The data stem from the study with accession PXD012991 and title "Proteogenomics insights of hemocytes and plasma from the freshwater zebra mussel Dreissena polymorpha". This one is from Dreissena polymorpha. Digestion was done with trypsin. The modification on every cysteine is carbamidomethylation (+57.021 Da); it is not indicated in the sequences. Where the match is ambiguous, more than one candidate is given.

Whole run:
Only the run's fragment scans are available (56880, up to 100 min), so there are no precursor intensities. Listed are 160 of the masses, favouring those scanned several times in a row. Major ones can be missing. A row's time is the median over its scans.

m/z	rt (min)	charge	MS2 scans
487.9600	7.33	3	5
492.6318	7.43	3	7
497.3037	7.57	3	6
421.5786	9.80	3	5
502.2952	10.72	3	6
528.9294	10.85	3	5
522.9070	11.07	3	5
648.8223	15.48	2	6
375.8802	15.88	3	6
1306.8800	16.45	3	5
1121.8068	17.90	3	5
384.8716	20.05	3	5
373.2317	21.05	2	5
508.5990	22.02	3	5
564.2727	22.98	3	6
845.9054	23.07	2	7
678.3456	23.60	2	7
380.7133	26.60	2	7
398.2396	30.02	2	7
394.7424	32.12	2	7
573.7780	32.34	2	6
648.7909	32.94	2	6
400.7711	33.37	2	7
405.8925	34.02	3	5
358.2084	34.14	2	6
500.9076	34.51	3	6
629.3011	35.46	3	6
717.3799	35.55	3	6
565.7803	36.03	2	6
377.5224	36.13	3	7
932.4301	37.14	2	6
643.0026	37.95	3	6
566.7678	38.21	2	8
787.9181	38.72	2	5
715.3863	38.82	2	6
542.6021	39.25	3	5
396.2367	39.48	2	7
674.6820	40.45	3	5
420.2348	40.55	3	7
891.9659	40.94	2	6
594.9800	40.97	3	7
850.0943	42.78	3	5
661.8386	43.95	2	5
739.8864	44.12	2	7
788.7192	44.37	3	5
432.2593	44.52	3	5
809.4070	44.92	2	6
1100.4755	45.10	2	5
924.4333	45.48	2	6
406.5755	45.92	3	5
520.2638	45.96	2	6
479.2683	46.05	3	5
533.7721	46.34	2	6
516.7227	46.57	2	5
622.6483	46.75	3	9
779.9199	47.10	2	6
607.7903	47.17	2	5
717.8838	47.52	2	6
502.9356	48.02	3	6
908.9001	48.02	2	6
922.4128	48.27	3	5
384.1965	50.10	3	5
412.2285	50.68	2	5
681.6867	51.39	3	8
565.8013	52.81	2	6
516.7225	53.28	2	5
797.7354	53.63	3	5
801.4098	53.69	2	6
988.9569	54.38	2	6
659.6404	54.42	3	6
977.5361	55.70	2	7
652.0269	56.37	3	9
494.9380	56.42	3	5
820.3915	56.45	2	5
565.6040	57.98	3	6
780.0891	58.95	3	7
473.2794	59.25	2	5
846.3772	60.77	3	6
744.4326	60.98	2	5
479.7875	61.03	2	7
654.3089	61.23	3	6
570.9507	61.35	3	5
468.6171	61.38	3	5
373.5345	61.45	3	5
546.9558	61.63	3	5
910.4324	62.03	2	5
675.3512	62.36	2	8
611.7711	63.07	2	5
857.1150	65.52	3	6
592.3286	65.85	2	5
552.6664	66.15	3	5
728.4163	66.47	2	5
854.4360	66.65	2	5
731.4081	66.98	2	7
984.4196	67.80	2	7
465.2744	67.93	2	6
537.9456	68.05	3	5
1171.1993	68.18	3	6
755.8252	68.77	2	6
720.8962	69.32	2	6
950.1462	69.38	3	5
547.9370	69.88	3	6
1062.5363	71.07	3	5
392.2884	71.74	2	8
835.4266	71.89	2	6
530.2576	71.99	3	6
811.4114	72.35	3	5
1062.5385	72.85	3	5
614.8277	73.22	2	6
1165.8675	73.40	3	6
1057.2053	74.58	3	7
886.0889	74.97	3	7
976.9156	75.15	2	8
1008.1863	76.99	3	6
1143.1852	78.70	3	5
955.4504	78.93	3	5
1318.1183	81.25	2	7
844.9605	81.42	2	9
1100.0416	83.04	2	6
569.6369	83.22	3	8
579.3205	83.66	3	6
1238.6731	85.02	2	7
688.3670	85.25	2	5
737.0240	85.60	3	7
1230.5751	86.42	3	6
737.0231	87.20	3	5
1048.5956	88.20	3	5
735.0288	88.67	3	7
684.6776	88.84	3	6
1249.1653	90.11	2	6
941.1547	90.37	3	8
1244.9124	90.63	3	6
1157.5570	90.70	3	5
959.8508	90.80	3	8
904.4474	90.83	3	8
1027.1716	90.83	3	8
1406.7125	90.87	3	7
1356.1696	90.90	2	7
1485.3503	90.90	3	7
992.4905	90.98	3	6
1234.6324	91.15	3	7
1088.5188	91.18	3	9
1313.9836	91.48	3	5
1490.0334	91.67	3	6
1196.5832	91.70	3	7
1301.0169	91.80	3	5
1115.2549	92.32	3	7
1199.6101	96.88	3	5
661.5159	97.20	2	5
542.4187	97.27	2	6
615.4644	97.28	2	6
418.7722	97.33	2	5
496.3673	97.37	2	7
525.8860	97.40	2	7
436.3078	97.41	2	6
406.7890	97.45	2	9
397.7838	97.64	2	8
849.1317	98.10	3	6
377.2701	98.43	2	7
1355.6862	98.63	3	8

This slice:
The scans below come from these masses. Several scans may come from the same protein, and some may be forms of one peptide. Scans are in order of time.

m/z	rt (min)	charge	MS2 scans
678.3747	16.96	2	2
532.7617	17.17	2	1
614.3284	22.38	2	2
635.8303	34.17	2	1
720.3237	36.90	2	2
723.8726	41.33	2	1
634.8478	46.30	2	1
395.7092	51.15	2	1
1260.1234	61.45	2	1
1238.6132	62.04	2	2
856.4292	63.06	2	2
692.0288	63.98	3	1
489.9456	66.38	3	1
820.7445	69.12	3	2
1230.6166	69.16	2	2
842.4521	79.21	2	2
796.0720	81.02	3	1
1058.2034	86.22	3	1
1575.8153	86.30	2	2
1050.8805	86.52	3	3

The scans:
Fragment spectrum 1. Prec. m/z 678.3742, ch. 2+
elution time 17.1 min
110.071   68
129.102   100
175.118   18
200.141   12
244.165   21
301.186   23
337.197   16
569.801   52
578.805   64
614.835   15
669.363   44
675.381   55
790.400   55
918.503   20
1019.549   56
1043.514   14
Potential peptides:
  KAHTKDGLGFGPK (secure, 99%)
Protein: Transgelin (DPMN_050046, A0A9D4CG07)
Peak labels:
y2: 244.165
y3: 301.186
y7: 675.381
y8: 790.400
y9: 918.503
y10: 1019.549
y11^2: 578.805
b2: 200.141
b3: 337.197
y1-H2O: 129.102
y11-H2O^2: 569.801
precursor-H2O^2: 669.363
imm H: 110.071

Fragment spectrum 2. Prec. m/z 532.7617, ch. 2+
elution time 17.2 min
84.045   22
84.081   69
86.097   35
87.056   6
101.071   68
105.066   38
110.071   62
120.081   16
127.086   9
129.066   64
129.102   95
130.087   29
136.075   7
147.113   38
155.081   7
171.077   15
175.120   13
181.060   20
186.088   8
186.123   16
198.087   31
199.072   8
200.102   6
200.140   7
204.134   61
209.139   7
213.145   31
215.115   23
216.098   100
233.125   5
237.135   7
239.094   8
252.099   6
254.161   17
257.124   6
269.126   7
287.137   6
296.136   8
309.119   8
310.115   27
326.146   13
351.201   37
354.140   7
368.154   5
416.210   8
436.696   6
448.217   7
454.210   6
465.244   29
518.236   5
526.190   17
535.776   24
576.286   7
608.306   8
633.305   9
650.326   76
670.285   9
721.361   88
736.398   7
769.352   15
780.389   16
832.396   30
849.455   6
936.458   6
Potential peptides:
  GASQAGQNFGK (secure, 99%)
Protein: Transgelin (DPMN_050046, A0A9D4CG07)
Peak labels:
y1: 147.113
y2: 204.134
y3: 351.201
y4: 465.244
y6: 650.326
y7: 721.361
y9: 936.458
b2: 129.066
b3: 216.098
y1-H2O: 129.102
y1-NH3: 130.087
y2-H2O: 186.123
y4-NH3: 448.217
y6-NH3: 633.305
y8-NH3: 832.396
b3-H2O: 198.087
b4-H2O: 326.146
a2: 101.071
internal GQ: 186.088
internal QA: 200.102
internal QAG: 257.124
internal ASQ-H2O: 269.126
internal ASQ: 287.137
imm Q-NH3: 84.045
imm K-NH3: 84.081
imm N: 87.056
imm F: 120.081

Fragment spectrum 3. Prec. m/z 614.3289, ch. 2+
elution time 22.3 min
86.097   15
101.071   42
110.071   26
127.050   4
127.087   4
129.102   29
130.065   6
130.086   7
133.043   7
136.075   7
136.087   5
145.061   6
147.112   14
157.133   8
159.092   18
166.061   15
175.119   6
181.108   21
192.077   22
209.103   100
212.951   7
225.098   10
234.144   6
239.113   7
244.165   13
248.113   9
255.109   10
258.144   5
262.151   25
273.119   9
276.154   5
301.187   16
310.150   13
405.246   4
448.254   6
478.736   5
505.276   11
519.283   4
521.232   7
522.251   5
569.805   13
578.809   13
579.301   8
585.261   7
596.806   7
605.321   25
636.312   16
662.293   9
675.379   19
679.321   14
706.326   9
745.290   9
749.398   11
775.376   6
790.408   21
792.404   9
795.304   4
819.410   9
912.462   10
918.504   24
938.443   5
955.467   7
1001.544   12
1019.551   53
Relative to scan 1, the neutral mass is about 128.09 Da lighter. Shared peaks include that scan's y2, y3, y7, y8, y9, y10 and y11^2. Shifted by that mass: scan 1's b3 to 209.103 (b2 here).
Potential peptides:
  AHTKDGLGFGPK (secure, 99%)
Protein: Transgelin (DPMN_050046, A0A9D4CG07)
Peak labels:
y1: 147.112
y2: 244.165
y3: 301.187
y4: 448.254
y5: 505.276
y7: 675.379
y8: 790.408
y9: 918.504
y10: 1019.551
y11^2: 578.809
b2: 209.103
b3: 310.150
y1-H2O: 129.102
y1-NH3: 130.086
y10-H2O: 1001.544
y11-H2O^2: 569.805
a2: 181.108
precursor-H2O^2: 605.321
internal HT: 239.113
imm L/I: 86.097
imm H: 110.071

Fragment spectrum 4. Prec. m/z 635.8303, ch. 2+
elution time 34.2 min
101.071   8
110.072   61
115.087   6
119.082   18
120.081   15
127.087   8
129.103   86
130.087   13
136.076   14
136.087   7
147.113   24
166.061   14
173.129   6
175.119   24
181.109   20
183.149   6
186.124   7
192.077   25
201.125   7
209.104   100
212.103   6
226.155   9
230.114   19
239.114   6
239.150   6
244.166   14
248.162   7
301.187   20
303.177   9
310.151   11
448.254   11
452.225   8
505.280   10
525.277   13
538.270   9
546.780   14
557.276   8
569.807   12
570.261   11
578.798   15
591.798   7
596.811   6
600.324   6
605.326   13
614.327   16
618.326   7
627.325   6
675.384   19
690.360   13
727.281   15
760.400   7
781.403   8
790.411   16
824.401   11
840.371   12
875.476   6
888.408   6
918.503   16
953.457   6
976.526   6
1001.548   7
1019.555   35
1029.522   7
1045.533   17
Against scan 3, the neutral mass is about 43.00 Da heavier. The peaks in common include that scan's b3, y1, y2, y3, y4, y5, y7 and y8.
Potential peptides:
  AHTK[+43.0058]DGLGFGPK (probable, 85%)
  anything else (outside chance, 15%)
Protein: Transgelin (DPMN_050046, A0A9D4CG07)
Peak labels:
y1: 147.113
y2: 244.166
y3: 301.187
y4: 448.254
y5: 505.280
y7: 675.384
y8: 790.411
b2: 209.104
b3: 310.151
y1-H2O: 129.103
y1-NH3: 130.087
y2-H2O: 226.155
y10-NH3: 1045.533
y11-NH3^2: 591.798
b9-NH3: 953.457
a2: 181.109
imm H: 110.072
imm F: 120.081

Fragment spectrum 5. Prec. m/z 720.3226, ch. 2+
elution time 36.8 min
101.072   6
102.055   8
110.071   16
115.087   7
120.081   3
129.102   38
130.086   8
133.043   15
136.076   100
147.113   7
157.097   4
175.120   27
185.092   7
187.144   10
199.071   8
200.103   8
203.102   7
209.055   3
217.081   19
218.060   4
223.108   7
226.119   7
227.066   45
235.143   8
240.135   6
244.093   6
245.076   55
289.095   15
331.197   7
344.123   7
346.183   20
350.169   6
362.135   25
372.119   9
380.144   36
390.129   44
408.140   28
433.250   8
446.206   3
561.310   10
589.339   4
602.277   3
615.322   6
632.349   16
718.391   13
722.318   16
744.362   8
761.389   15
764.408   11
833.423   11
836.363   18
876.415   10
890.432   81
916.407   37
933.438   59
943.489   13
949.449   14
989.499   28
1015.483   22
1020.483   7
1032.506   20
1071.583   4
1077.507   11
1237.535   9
Potential peptides:
  TTCGALNGGFDGNR (probable, 90%)
Protein: Uncharacterized protein (DPMN_076424, A0A9D3YK29)
Peak labels:
y1: 175.120
y3: 346.183
y7: 722.318
y8: 836.363
y9: 949.449
y10: 1020.483
y11: 1077.507
y12: 1237.535
b2: 203.102
b2-H2O: 185.092
imm F: 120.081
imm C(cam): 133.043

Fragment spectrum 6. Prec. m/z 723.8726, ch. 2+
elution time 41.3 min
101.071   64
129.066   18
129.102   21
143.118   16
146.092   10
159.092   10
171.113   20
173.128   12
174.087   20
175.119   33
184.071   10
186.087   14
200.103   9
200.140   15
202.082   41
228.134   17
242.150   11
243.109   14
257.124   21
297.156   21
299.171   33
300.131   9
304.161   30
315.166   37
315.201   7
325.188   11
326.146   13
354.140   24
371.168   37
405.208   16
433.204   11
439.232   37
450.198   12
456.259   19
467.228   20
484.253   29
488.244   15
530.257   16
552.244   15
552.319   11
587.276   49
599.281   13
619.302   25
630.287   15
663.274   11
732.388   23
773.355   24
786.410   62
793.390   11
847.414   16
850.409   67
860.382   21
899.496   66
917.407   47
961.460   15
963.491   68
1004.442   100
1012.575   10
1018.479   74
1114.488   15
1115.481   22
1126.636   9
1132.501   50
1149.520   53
Potential peptides:
  AGQNIIGLQM[+15.9949]GSNK (secure, 99%)
Protein: Transgelin (DPMN_050046, A0A9D4CG07)
Peak labels:
y4: 405.208
y5: 552.244
y7: 793.390
y8: 850.409
y9: 963.491
b2: 129.066
b3: 257.124
b4: 371.168
b5: 484.253
y1-H2O: 129.102
y5-CH4SO: 488.244
y6-NH3: 663.274
y8-CH4SO: 786.410
y9-CH4SO: 899.496
y10-CH4SO: 1012.575
b4-NH3: 354.140
b5-NH3: 467.228
a2: 101.071
a5: 456.259
internal GLQ: 299.171
internal GQN: 300.131
Probably mixed in: NSLQSGSWGPEER [z=2] - y1 175.119, b2 202.082, y2 304.161, b3 315.166, y3 433.204, b5 530.257, b6 587.276, y6 773.355, b9 917.407, y9 1004.442, y10 1132.501

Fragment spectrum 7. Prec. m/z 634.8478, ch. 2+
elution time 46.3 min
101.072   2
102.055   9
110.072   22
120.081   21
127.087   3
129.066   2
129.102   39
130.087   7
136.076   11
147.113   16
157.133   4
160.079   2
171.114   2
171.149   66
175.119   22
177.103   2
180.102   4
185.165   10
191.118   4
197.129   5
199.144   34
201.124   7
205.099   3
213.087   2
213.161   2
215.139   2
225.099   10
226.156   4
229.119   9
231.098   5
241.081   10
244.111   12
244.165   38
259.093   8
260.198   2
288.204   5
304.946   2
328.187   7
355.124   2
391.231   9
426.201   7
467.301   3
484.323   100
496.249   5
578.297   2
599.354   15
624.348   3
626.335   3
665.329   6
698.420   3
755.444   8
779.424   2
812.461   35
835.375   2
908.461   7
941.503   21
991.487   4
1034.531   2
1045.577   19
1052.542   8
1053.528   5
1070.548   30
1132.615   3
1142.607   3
Potential peptides:
  VVEEGGVDPVLR (secure, 99%)
Protein: Peroxidasin (DPMN_039541, A0A9D4CW58)
Peak labels:
y1: 175.119
y2: 288.204
y4: 484.323
y5: 599.354
y6: 698.420
y7: 755.444
y8: 812.461
y9: 941.503
y10: 1070.548
b2: 199.144
b3: 328.187
y4-NH3: 467.301
y10-H2O: 1052.542
y10-NH3: 1053.528
a2: 171.149
precursor-NH3^2: 626.335
internal VL-CO: 185.165
internal PV: 197.129
internal VE-CO: 201.124
internal DP: 213.087
internal VL: 213.161
internal VE: 229.119
internal EE-CO: 231.098
internal EE-H2O: 241.081
internal EE: 259.093
imm E: 102.055

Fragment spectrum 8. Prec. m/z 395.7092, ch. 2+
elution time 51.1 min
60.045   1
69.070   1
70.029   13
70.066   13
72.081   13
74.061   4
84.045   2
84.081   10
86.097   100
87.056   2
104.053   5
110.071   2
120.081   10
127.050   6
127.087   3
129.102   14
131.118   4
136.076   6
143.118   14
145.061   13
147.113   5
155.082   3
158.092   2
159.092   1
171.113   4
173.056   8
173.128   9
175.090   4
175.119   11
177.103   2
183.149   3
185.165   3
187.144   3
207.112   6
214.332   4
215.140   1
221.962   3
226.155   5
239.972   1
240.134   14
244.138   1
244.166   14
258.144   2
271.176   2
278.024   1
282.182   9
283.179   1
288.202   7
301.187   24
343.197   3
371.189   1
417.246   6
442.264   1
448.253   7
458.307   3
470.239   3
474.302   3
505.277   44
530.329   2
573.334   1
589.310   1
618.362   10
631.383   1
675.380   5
Against scan 3, the neutral mass is about 437.24 Da lighter. Recurring here: scan 3's y1, y2, y3, y4, y5 and y7.
Potential peptides:
  DGLGFGPK (secure, 99%)
Protein: Transgelin (DPMN_050046, A0A9D4CG07)
Peak labels:
y1: 147.113
y2: 244.166
y3: 301.187
y4: 448.253
y5: 505.277
y6: 618.362
y7: 675.380
b2: 173.056
y1-H2O: 129.102
y2-H2O: 226.155
a2: 145.061
a3: 258.144
internal GP-CO: 127.087
internal GL-CO: 143.118
internal GP: 155.082
internal GL: 171.113
imm P: 70.066
imm K-NH3: 84.081
imm L/I: 86.097
imm F: 120.081

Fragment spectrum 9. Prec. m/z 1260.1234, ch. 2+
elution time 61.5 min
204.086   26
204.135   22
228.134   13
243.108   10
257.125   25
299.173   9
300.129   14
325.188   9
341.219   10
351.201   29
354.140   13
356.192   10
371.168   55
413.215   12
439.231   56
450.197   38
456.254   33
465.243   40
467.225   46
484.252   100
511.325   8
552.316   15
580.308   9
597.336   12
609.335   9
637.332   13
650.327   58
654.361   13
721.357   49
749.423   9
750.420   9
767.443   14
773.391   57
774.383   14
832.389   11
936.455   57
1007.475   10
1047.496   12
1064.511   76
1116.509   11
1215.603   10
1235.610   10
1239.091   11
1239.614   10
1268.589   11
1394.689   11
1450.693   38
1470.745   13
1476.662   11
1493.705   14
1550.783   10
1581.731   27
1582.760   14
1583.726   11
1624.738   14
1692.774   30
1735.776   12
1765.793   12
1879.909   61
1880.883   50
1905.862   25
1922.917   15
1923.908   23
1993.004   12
Against scan 2, the neutral mass is about 1454.72 Da heavier. The peaks in common include that scan's y2, y3, y4, y6, y7 and y9.
Potential peptides:
  AGQNIIGLQMGSNK[+43.0058]GASQAGQNFGK (probable, 90%)
Protein: Transgelin (DPMN_050046, A0A9D4CG07)
Peak labels:
y2: 204.135
y3: 351.201
y4: 465.243
y6: 650.327
y7: 721.357
y9: 936.455
y10: 1007.475
y11: 1064.511
y12: 1235.610
y15: 1493.705
y16: 1624.738
y19: 1922.917
b3: 257.125
b4: 371.168
b5: 484.252
b6: 597.336
b7: 654.361
b8: 767.443
y8-NH3: 832.389
y11-NH3: 1047.496
y15-NH3: 1476.662
y17-NH3: 1735.776
y19-NH3: 1905.862
y24-H2O^2: 1215.603
b4-NH3: 354.140
b5-NH3: 467.225
b6-NH3: 580.308
b7-NH3: 637.332
b8-H2O: 749.423
b8-NH3: 750.420
a5: 456.254
internal NI: 228.134
internal QN: 243.108
internal GLQ: 299.173
internal GQN: 300.129
internal NII: 341.219
internal QNI: 356.192
internal GQNI: 413.215
y19 isotope: 1923.908

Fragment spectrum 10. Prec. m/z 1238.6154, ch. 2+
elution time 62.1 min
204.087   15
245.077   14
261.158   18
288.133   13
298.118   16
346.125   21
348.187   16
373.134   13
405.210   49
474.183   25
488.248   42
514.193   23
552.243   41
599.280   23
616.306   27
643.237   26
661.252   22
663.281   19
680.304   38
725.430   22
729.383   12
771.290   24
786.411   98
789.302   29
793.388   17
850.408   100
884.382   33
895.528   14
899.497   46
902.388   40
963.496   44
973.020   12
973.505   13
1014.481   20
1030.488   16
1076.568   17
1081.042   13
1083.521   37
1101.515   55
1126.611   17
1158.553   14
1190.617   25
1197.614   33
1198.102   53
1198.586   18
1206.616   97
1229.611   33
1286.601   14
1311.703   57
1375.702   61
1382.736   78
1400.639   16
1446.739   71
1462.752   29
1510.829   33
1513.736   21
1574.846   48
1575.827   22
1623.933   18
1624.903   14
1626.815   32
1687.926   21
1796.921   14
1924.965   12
Compared with scan 6, the neutral mass is about 1029.49 Da heavier. The peaks in common include scan 6's y4, y5, y7, y8 and y9. Shifted by that mass: that scan's b2 to 1158.553 (b10 here), b3 to 1286.601 (b11 here), b4 to 1400.639 (b12 here), b5 to 1513.736 (b13 here).
Potential peptides:
  EWTDEQLKAGQNIIGLQM[+15.9949]GSNK (secure, 99%)
Protein: Transgelin (DPMN_050046, A0A9D4CG07)
Peak labels:
y2: 261.158
y3: 348.187
y4: 405.210
y5: 552.243
y6: 680.304
y7: 793.388
y8: 850.408
y9: 963.496
y10: 1076.568
y11: 1190.617
y13: 1375.702
y14: 1446.739
y15: 1574.846
y16: 1687.926
y18^2: 973.020
y20^2: 1081.042
b5: 661.252
b6: 789.302
b7: 902.388
b8: 1030.488
b9: 1101.515
b10: 1158.553
b11: 1286.601
b12: 1400.639
b13: 1513.736
b14: 1626.815
b16: 1796.921
b17: 1924.965
y5-CH4SO: 488.248
y6-CH4SO: 616.306
y6-NH3: 663.281
y8-CH4SO: 786.411
y13-CH4SO: 1311.703
y14-CH4SO: 1382.736
y15-CH4SO: 1510.829
y17-H2O^2: 899.497
b2-H2O: 298.118
b4-H2O: 514.193
b5-H2O: 643.237
b6-H2O: 771.290
b7-H2O: 884.382
b9-H2O: 1083.521
a2: 288.133
precursor-CH4SO^2: 1206.616
precursor-H2O^2: 1229.611
internal DE: 245.077
internal TDE: 346.125
internal DEQ: 373.134
internal TDEQ: 474.183

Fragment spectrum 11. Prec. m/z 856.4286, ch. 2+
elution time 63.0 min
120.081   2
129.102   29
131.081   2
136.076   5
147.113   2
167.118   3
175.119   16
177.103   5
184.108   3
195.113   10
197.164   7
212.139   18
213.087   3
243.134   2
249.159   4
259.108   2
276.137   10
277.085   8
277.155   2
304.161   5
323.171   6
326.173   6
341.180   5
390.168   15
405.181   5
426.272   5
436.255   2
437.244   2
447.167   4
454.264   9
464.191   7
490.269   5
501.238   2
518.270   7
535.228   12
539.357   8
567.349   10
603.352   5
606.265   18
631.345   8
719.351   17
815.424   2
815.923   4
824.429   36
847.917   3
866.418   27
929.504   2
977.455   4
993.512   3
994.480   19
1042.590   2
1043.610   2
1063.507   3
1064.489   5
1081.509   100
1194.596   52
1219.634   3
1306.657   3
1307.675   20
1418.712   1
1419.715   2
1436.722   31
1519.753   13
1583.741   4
Potential peptides:
  KM[+15.9949]ELISQFLAACER (secure, 99%)
Protein: Transgelin (DPMN_050046, A0A9D4CG07)
Peak labels:
y1: 175.119
y2: 304.161
y3: 464.191
y4: 535.228
y5: 606.265
y6: 719.351
y7: 866.418
y8: 994.480
y9: 1081.509
y10: 1194.596
y11: 1307.675
y12: 1436.722
y13: 1583.741
b2: 276.137
b3: 405.181
b4: 518.270
b5: 631.345
b8: 993.512
y3-NH3: 447.167
y8-NH3: 977.455
y9-H2O: 1063.507
y9-NH3: 1064.489
y12-H2O: 1418.712
y13-CH4SO: 1519.753
b2-CH4SO: 212.139
b2-NH3: 259.108
b3-CH4SO: 341.180
b4-CH4SO: 454.264
b4-NH3: 501.238
b5-CH4SO: 567.349
b8-CH4SO: 929.504
b9-CH4SO: 1042.590
a4: 490.269
a5: 603.352
precursor-CH4SO^2: 824.429
precursor-NH3^2: 847.917
internal EL: 243.134
internal M[+15.9949]E: 277.085
internal M[+15.9949]EL: 390.168
imm F: 120.081
y12-H2O isotope: 1419.715

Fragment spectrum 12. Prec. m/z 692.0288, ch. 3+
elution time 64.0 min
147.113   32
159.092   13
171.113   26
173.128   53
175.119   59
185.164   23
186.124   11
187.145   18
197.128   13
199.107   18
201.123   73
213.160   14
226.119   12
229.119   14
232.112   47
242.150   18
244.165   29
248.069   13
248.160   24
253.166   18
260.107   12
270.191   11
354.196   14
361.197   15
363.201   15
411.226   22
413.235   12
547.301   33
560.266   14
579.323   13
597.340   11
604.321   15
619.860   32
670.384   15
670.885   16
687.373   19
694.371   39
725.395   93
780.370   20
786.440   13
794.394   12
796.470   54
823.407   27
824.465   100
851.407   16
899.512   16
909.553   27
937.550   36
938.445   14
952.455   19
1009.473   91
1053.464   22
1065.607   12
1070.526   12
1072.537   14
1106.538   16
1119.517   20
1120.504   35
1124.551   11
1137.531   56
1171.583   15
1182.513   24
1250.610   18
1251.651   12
Potential peptides:
  IRPETQVIQGEEFSVWR (secure, 99%)
Protein: Uncharacterized protein (DPMN_000462, A0A9D4RS19)
Peak labels:
y1: 175.119
y2: 361.197
y4: 547.301
y5: 694.371
y6: 823.407
y7: 952.455
y8: 1009.473
y9: 1137.531
y10: 1250.610
b2: 270.191
b5: 597.340
b6: 725.395
b6^2: 363.201
b7: 824.465
b8: 937.550
b9: 1065.607
b11: 1251.651
y9-H2O: 1119.517
y9-NH3: 1120.504
y9-H2O^2: 560.266
b2-NH3: 253.166
b5-H2O: 579.323
b6-H2O^2: 354.196
a7: 796.470
a8: 909.553
internal VI-CO: 185.164
internal VI: 213.160
internal IQ: 242.150
imm W: 159.092

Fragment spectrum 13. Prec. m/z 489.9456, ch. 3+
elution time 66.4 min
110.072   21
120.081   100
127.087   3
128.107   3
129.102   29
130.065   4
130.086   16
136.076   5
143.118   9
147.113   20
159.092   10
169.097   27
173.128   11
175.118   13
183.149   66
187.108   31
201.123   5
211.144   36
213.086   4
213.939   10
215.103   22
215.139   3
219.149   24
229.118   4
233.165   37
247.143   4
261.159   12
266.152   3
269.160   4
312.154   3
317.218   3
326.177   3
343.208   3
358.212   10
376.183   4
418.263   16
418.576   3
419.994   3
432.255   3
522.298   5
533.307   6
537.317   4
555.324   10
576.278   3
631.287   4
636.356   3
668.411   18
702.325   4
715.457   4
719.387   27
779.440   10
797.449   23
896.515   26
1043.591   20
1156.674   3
Potential peptides:
  VDPLFVELHTGIK (secure, 99%)
Protein: Uncharacterized protein (DPMN_011170, A0A9D4N4I6)
Peak labels:
y1: 147.113
y3: 317.218
y4: 418.263
y5: 555.324
y6: 668.411
y7: 797.449
y8: 896.515
y9: 1043.591
y9^2: 522.298
y10: 1156.674
y11^3: 418.576
b2: 215.103
b3: 312.154
y1-H2O: 129.102
y1-NH3: 130.086
y4-NH3^2: 201.123
y5-H2O: 537.317
y5-H2O^2: 269.160
y7-H2O: 779.440
a2: 187.108
internal PL-CO: 183.149
internal PL: 211.144
internal DP: 213.086
internal FV-CO: 219.149
internal VE: 229.118
internal LF-CO: 233.165
internal FV: 247.143
internal LF: 261.159
internal PLF: 358.212
imm H: 110.072
imm F: 120.081

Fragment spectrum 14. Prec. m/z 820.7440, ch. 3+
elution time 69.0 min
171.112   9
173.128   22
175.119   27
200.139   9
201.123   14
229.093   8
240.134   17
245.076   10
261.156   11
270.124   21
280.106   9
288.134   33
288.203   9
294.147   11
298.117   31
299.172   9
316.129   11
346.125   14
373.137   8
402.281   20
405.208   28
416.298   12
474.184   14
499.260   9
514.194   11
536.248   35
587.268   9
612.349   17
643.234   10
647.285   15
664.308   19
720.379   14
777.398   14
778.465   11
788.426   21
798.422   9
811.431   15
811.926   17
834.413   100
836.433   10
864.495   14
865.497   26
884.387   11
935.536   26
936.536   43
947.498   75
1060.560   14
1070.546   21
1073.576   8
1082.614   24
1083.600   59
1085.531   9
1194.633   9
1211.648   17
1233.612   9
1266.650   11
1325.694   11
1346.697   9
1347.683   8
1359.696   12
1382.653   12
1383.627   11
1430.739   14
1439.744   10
Compared with scan 10, the neutral mass is about 16.01 Da lighter. The peaks in common include scan 10's y2 and y4. Moved by the same mass: scan 10's y5 to 536.248, y6 to 664.308, y7 to 777.398, y8 to 834.413, y9 to 947.498.
Potential peptides:
  EWTDEQLKAGQNIIGLQMGSNK (probable, 90%)
Protein: Transgelin (DPMN_050046, A0A9D4CG07)
Peak labels:
y2: 261.156
y4: 405.208
y5: 536.248
y6: 664.308
y7: 777.398
y8: 834.413
y9: 947.498
y13: 1359.696
y14: 1430.739
b2: 316.129
y6-NH3: 647.285
b2-H2O: 298.117
b4-H2O: 514.194
b5-H2O: 643.234
b12-NH3: 1383.627
a2: 288.134
internal GLQ: 299.172
internal TDE: 346.125
internal DEQ: 373.137
internal TDEQ: 474.184

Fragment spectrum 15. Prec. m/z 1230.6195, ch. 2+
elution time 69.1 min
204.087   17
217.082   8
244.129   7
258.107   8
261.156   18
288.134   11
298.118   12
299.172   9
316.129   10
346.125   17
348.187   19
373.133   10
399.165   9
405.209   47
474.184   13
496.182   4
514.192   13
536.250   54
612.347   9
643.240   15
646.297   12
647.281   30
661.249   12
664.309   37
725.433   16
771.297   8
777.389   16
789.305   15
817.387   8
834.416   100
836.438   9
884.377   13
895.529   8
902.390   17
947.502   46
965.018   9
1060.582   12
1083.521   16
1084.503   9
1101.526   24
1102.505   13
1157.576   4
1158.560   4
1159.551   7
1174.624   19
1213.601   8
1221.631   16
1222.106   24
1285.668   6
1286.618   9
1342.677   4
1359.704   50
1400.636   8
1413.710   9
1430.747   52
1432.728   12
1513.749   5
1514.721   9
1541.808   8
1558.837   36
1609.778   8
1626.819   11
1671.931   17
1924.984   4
Same neutral mass as scan 14, at another charge and at about the same time. Recurring here: that scan's y4, y5, y6, y7, y8, y9, y13 and y14.
Potential peptides:
  EWTDEQLKAGQNIIGLQMGSNK (secure, 99%)
Protein: Transgelin (DPMN_050046, A0A9D4CG07)
Peak labels:
y2: 261.156
y3: 348.187
y4: 405.209
y5: 536.250
y6: 664.309
y7: 777.389
y8: 834.416
y9: 947.502
y10: 1060.582
y11: 1174.624
y13: 1359.704
y14: 1430.747
y15: 1558.837
y16: 1671.931
y18^2: 965.018
b2: 316.129
b5: 661.249
b6: 789.305
b7: 902.390
b9: 1101.526
b10: 1158.560
b11: 1286.618
b12: 1400.636
b13: 1513.749
b14: 1626.819
b17: 1924.984
b21^2: 1157.576
y2-NH3: 244.129
y6-H2O: 646.297
y6-NH3: 647.281
y8-NH3: 817.387
y12-NH3: 1285.668
y13-NH3: 1342.677
y14-NH3: 1413.710
y15-NH3: 1541.808
b2-H2O: 298.118
b3-H2O: 399.165
b4-H2O: 514.192
b5-H2O: 643.240
b6-H2O: 771.297
b7-H2O: 884.377
b9-H2O: 1083.521
b9-NH3: 1084.503
b14-NH3: 1609.778
a2: 288.134
precursor-NH3^2: 1222.106
internal TD: 217.082
internal EQ: 258.107
internal GLQ: 299.172
internal TDE: 346.125
internal DEQ: 373.133
internal TDEQ: 474.184

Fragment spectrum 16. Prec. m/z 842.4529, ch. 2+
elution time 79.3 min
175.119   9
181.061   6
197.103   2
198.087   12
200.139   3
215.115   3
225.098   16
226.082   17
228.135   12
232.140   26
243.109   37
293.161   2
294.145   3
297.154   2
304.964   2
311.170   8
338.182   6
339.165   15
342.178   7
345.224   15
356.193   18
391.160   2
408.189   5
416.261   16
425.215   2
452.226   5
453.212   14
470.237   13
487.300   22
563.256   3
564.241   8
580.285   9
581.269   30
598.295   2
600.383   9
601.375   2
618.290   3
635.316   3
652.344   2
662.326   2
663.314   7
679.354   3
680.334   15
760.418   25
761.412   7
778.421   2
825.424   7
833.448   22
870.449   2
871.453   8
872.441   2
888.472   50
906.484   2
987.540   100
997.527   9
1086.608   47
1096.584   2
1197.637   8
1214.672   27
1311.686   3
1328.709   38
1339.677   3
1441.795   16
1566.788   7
Potential peptides:
  QNLNQVVQCIAALGR (secure, 99%)
Protein: Transgelin (DPMN_050046, A0A9D4CG07)
Peak labels:
y1: 175.119
y2: 232.140
y3: 345.224
y4: 416.261
y5: 487.300
y6: 600.383
y7: 760.418
y8: 888.472
y9: 987.540
y10: 1086.608
y11: 1214.672
y12: 1328.709
y13: 1441.795
y14^2: 778.421
b2: 243.109
b3: 356.193
b4: 470.237
b5: 598.295
b12: 1339.677
y8-NH3: 871.453
y11-NH3: 1197.637
y12-NH3: 1311.686
b2-H2O: 225.098
b2-NH3: 226.082
b3-H2O: 338.182
b3-NH3: 339.165
b4-H2O: 452.226
b4-NH3: 453.212
b5-H2O: 580.285
b5-NH3: 581.269
b6-H2O: 679.354
b6-NH3: 680.334
b8-H2O: 906.484
a2: 215.115
precursor-H2O^2: 833.448
internal NL-CO: 200.139
internal NL: 228.135
internal NLN: 342.178

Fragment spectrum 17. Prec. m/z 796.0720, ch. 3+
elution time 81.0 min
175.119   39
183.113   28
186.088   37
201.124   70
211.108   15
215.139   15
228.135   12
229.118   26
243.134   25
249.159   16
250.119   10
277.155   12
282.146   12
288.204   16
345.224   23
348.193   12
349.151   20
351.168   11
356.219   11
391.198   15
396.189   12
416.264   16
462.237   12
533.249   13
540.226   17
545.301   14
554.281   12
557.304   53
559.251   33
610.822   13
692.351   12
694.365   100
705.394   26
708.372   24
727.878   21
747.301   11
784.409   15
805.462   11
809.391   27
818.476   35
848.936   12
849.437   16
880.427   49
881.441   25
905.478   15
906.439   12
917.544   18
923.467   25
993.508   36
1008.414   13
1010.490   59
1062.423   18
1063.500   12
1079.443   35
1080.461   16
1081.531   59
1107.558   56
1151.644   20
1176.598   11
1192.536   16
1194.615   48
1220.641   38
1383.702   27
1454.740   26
Potential peptides:
  EVANYLELAYLNLADHPDVAR (secure, 99%)
Protein: Uncharacterized protein (DPMN_190471, A0A9D4ID56)
Peak labels:
y1: 175.119
y3: 345.224
y5: 557.304
y6: 694.365
y7: 809.391
y8: 880.427
y9: 993.508
y10: 1107.558
y10^2: 554.281
y11: 1220.641
y11^2: 610.822
y12: 1383.702
y12^2: 692.351
y13: 1454.740
y13^2: 727.878
y14^2: 784.409
y15^2: 848.936
y16^2: 905.478
b2: 229.118
b2-H2O: 211.108
b3-H2O: 282.146
b4-H2O: 396.189
b5-H2O: 559.251
a2: 201.124
internal AN: 186.088
internal LE-CO: 215.139
internal LN: 228.135
internal LE: 243.134
internal YL-CO: 249.159
internal YL: 277.155
internal LAY: 348.193
internal ANY: 349.151
internal LEL: 356.219
internal NYL: 391.198
internal ANYL: 462.237
y15^2 isotope: 849.437
Probably mixed in: WGTDESAFNAILASQSYEQLR [z=3] - y2 288.204, y3 416.264, y4 545.301, y5 708.372, y8 1010.490, b10 1079.443, y9 1081.531, y10 1194.615

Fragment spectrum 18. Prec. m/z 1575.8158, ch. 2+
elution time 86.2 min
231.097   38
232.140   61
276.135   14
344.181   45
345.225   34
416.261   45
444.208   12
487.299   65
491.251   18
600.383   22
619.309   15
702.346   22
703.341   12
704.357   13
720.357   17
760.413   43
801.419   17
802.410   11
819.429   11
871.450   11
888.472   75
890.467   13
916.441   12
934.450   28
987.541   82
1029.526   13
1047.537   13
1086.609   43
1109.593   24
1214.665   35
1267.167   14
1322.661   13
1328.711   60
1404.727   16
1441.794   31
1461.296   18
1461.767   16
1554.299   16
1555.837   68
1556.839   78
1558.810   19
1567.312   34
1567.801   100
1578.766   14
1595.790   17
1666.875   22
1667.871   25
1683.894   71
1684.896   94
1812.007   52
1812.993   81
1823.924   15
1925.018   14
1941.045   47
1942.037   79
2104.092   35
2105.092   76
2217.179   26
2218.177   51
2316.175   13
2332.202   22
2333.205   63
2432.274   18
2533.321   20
Compared with scan 16, the neutral mass is about 1466.73 Da heavier. The peaks in common include scan 16's y6, y7, y8, y9, y10, y11, y12 and y13.
Potential peptides:
  TELFQTVDLYEKQNLNQVVQCIAALGR (secure, 99%)
Protein: Transgelin (DPMN_050046, A0A9D4CG07)
Peak labels:
y2: 232.140
y3: 345.225
y4: 416.261
y5: 487.299
y6: 600.383
y7: 760.413
y8: 888.472
y9: 987.541
y10: 1086.609
y11: 1214.665
y12: 1328.711
y13: 1441.794
y14: 1555.837
y15: 1683.894
y17: 1941.045
y18: 2104.092
y19: 2217.179
y20: 2332.202
b2: 231.097
b3: 344.181
b4: 491.251
b5: 619.309
b6: 720.357
b7: 819.429
b8: 934.450
b9: 1047.537
b13: 1595.790
y8-NH3: 871.450
y15-NH3: 1666.875
b6-H2O: 702.346
b7-H2O: 801.419
b8-H2O: 916.441
b9-H2O: 1029.526
b13-NH3: 1578.766
a13: 1567.801
precursor-NH3^2: 1567.312
internal FQ: 276.135
internal QTVD: 444.208
y14 isotope: 1556.839
y15-NH3 isotope: 1667.871
y15 isotope: 1684.896
y17 isotope: 1942.037
y18 isotope: 2105.092
y19 isotope: 2218.177

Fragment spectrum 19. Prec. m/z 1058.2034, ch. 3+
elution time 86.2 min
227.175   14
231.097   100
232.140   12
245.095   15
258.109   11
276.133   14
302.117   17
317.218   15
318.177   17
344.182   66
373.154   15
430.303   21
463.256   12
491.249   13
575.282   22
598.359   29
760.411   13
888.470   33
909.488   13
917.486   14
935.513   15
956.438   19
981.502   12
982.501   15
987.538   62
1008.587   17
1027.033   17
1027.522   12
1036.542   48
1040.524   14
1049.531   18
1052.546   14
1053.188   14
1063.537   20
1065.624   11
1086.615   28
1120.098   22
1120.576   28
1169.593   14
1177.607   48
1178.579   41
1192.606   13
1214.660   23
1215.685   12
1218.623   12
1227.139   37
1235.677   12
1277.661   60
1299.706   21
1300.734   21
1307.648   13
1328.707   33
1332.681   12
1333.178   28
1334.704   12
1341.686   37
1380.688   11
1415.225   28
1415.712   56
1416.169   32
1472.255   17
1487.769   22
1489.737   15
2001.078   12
Relative to scan 18, this peptide measures about 21.97 Da heavier. Recurring here: that scan's b4, y2, y7, y8, y9, y10, y11 and y12.
Potential peptides:
  TELFQTVDLYEKQNLNQVVQCIAALGR, carrying a sodium ion in place of a proton (+21.982 Da) at an undetermined site (probable, 90%)
Protein: Transgelin (DPMN_050046, A0A9D4CG07)
Peak labels:
y2: 232.140
y7: 760.411
y8: 888.470
y9: 987.538
y10: 1086.615
y11: 1214.660
y12: 1328.707
y18^2: 1063.537
y19^2: 1120.098
y20^2: 1177.607
y21^2: 1227.139
y22^2: 1277.661
y23^2: 1341.686
y24^2: 1415.225
b2: 231.097
b3: 344.182
b4: 491.249
b12: 1489.737
y21-NH3^2: 1218.623
y23-H2O^2: 1332.681
y23-NH3^2: 1333.178
b10-H2O: 1192.606
a4: 463.256
precursor-NH3^3: 1052.546
internal FQ: 276.133

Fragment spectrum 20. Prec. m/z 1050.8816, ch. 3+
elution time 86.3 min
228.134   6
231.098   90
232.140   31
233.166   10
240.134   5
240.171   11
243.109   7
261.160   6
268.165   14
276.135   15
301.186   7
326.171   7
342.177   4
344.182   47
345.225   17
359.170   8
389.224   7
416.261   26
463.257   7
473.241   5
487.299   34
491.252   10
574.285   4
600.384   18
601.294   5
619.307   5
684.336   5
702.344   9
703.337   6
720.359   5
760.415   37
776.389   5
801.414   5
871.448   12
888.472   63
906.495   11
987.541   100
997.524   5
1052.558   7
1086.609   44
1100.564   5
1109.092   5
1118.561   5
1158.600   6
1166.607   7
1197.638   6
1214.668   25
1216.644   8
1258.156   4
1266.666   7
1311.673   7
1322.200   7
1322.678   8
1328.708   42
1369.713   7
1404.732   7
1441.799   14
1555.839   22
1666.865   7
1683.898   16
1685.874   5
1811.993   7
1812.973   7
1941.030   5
Same neutral mass as scan 18, in a different charge state and at about the same time. The peaks in common include that scan's y9, y10, y11, y12, y13, y14, y15 and y17.
Potential peptides:
  TELFQTVDLYEKQNLNQVVQCIAALGR (secure, 99%)
Protein: Transgelin (DPMN_050046, A0A9D4CG07)
Peak labels:
y2: 232.140
y3: 345.225
y4: 416.261
y5: 487.299
y6: 600.384
y7: 760.415
y8: 888.472
y9: 987.541
y10: 1086.609
y11: 1214.668
y12: 1328.708
y13: 1441.799
y14: 1555.839
y15: 1683.898
y16: 1811.993
y16^2: 906.495
y17: 1941.030
y18^2: 1052.558
y19^2: 1109.092
y20^2: 1166.607
y22^2: 1266.666
b2: 231.098
b3: 344.182
b4: 491.252
b5: 619.307
b6: 720.359
y8-NH3: 871.448
y11-NH3: 1197.638
y12-NH3: 1311.673
y15-NH3: 1666.865
y22-NH3^2: 1258.156
b3-H2O: 326.171
b4-H2O: 473.241
b5-H2O: 601.294
b6-H2O: 702.344
b6-NH3: 703.337
b7-H2O: 801.414
a4: 463.257
internal NL: 228.134
internal LF-CO: 233.166
internal QN: 243.109
internal LF: 261.160
internal FQ: 276.135
internal NLN: 342.177

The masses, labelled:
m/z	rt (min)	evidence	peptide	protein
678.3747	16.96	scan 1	KAHTKDGLGFGPK	Transgelin (A0A9D4CG07)
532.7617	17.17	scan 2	GASQAGQNFGK	Transgelin (A0A9D4CG07)
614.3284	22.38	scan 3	AHTKDGLGFGPK	Transgelin (A0A9D4CG07)
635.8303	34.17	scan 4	AHTK[+43.0058]DGLGFGPK	Transgelin (A0A9D4CG07)
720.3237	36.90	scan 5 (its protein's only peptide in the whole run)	TTCGALNGGFDGNR	Uncharacterized protein (A0A9D3YK29) (rests on one peptide)
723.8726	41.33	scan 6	AGQNIIGLQM[+15.9949]GSNK	Transgelin (A0A9D4CG07)
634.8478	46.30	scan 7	VVEEGGVDPVLR	Peroxidasin (A0A9D4CW58)
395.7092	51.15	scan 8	DGLGFGPK	Transgelin (A0A9D4CG07)
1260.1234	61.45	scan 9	AGQNIIGLQMGSNK[+43.0058]GASQAGQNFGK	Transgelin (A0A9D4CG07)
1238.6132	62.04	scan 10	EWTDEQLKAGQNIIGLQM[+15.9949]GSNK	Transgelin (A0A9D4CG07)
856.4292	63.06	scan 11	KM[+15.9949]ELISQFLAACER	Transgelin (A0A9D4CG07)
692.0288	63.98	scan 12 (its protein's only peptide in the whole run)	IRPETQVIQGEEFSVWR	Uncharacterized protein (A0A9D4RS19) (rests on one peptide)
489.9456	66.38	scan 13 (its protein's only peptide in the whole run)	VDPLFVELHTGIK	Uncharacterized protein (A0A9D4N4I6) (rests on one peptide)
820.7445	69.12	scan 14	EWTDEQLKAGQNIIGLQMGSNK	Transgelin (A0A9D4CG07)
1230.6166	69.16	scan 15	EWTDEQLKAGQNIIGLQMGSNK	Transgelin (A0A9D4CG07)
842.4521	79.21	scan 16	QNLNQVVQCIAALGR	Transgelin (A0A9D4CG07)
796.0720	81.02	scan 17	EVANYLELAYLNLADHPDVAR	Uncharacterized protein (A0A9D4ID56)
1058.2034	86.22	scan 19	TELFQTVDLYEKQNLNQVVQCIAALGR + a sodium ion in place of a proton (+21.982 Da) (site open)	Transgelin (A0A9D4CG07)
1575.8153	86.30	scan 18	TELFQTVDLYEKQNLNQVVQCIAALGR	Transgelin (A0A9D4CG07)
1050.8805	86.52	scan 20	TELFQTVDLYEKQNLNQVVQCIAALGR	Transgelin (A0A9D4CG07)

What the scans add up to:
- Scans 1, 2, 3, 4, 6, 8, 9, 10, 11, 14, 15, 16, 18, 19 and 20: 10 peptides of Transgelin (DPMN_050046, A0A9D4CG07). These scans cover residues 88-101, 107-146 and 154-186 of its 192 residues.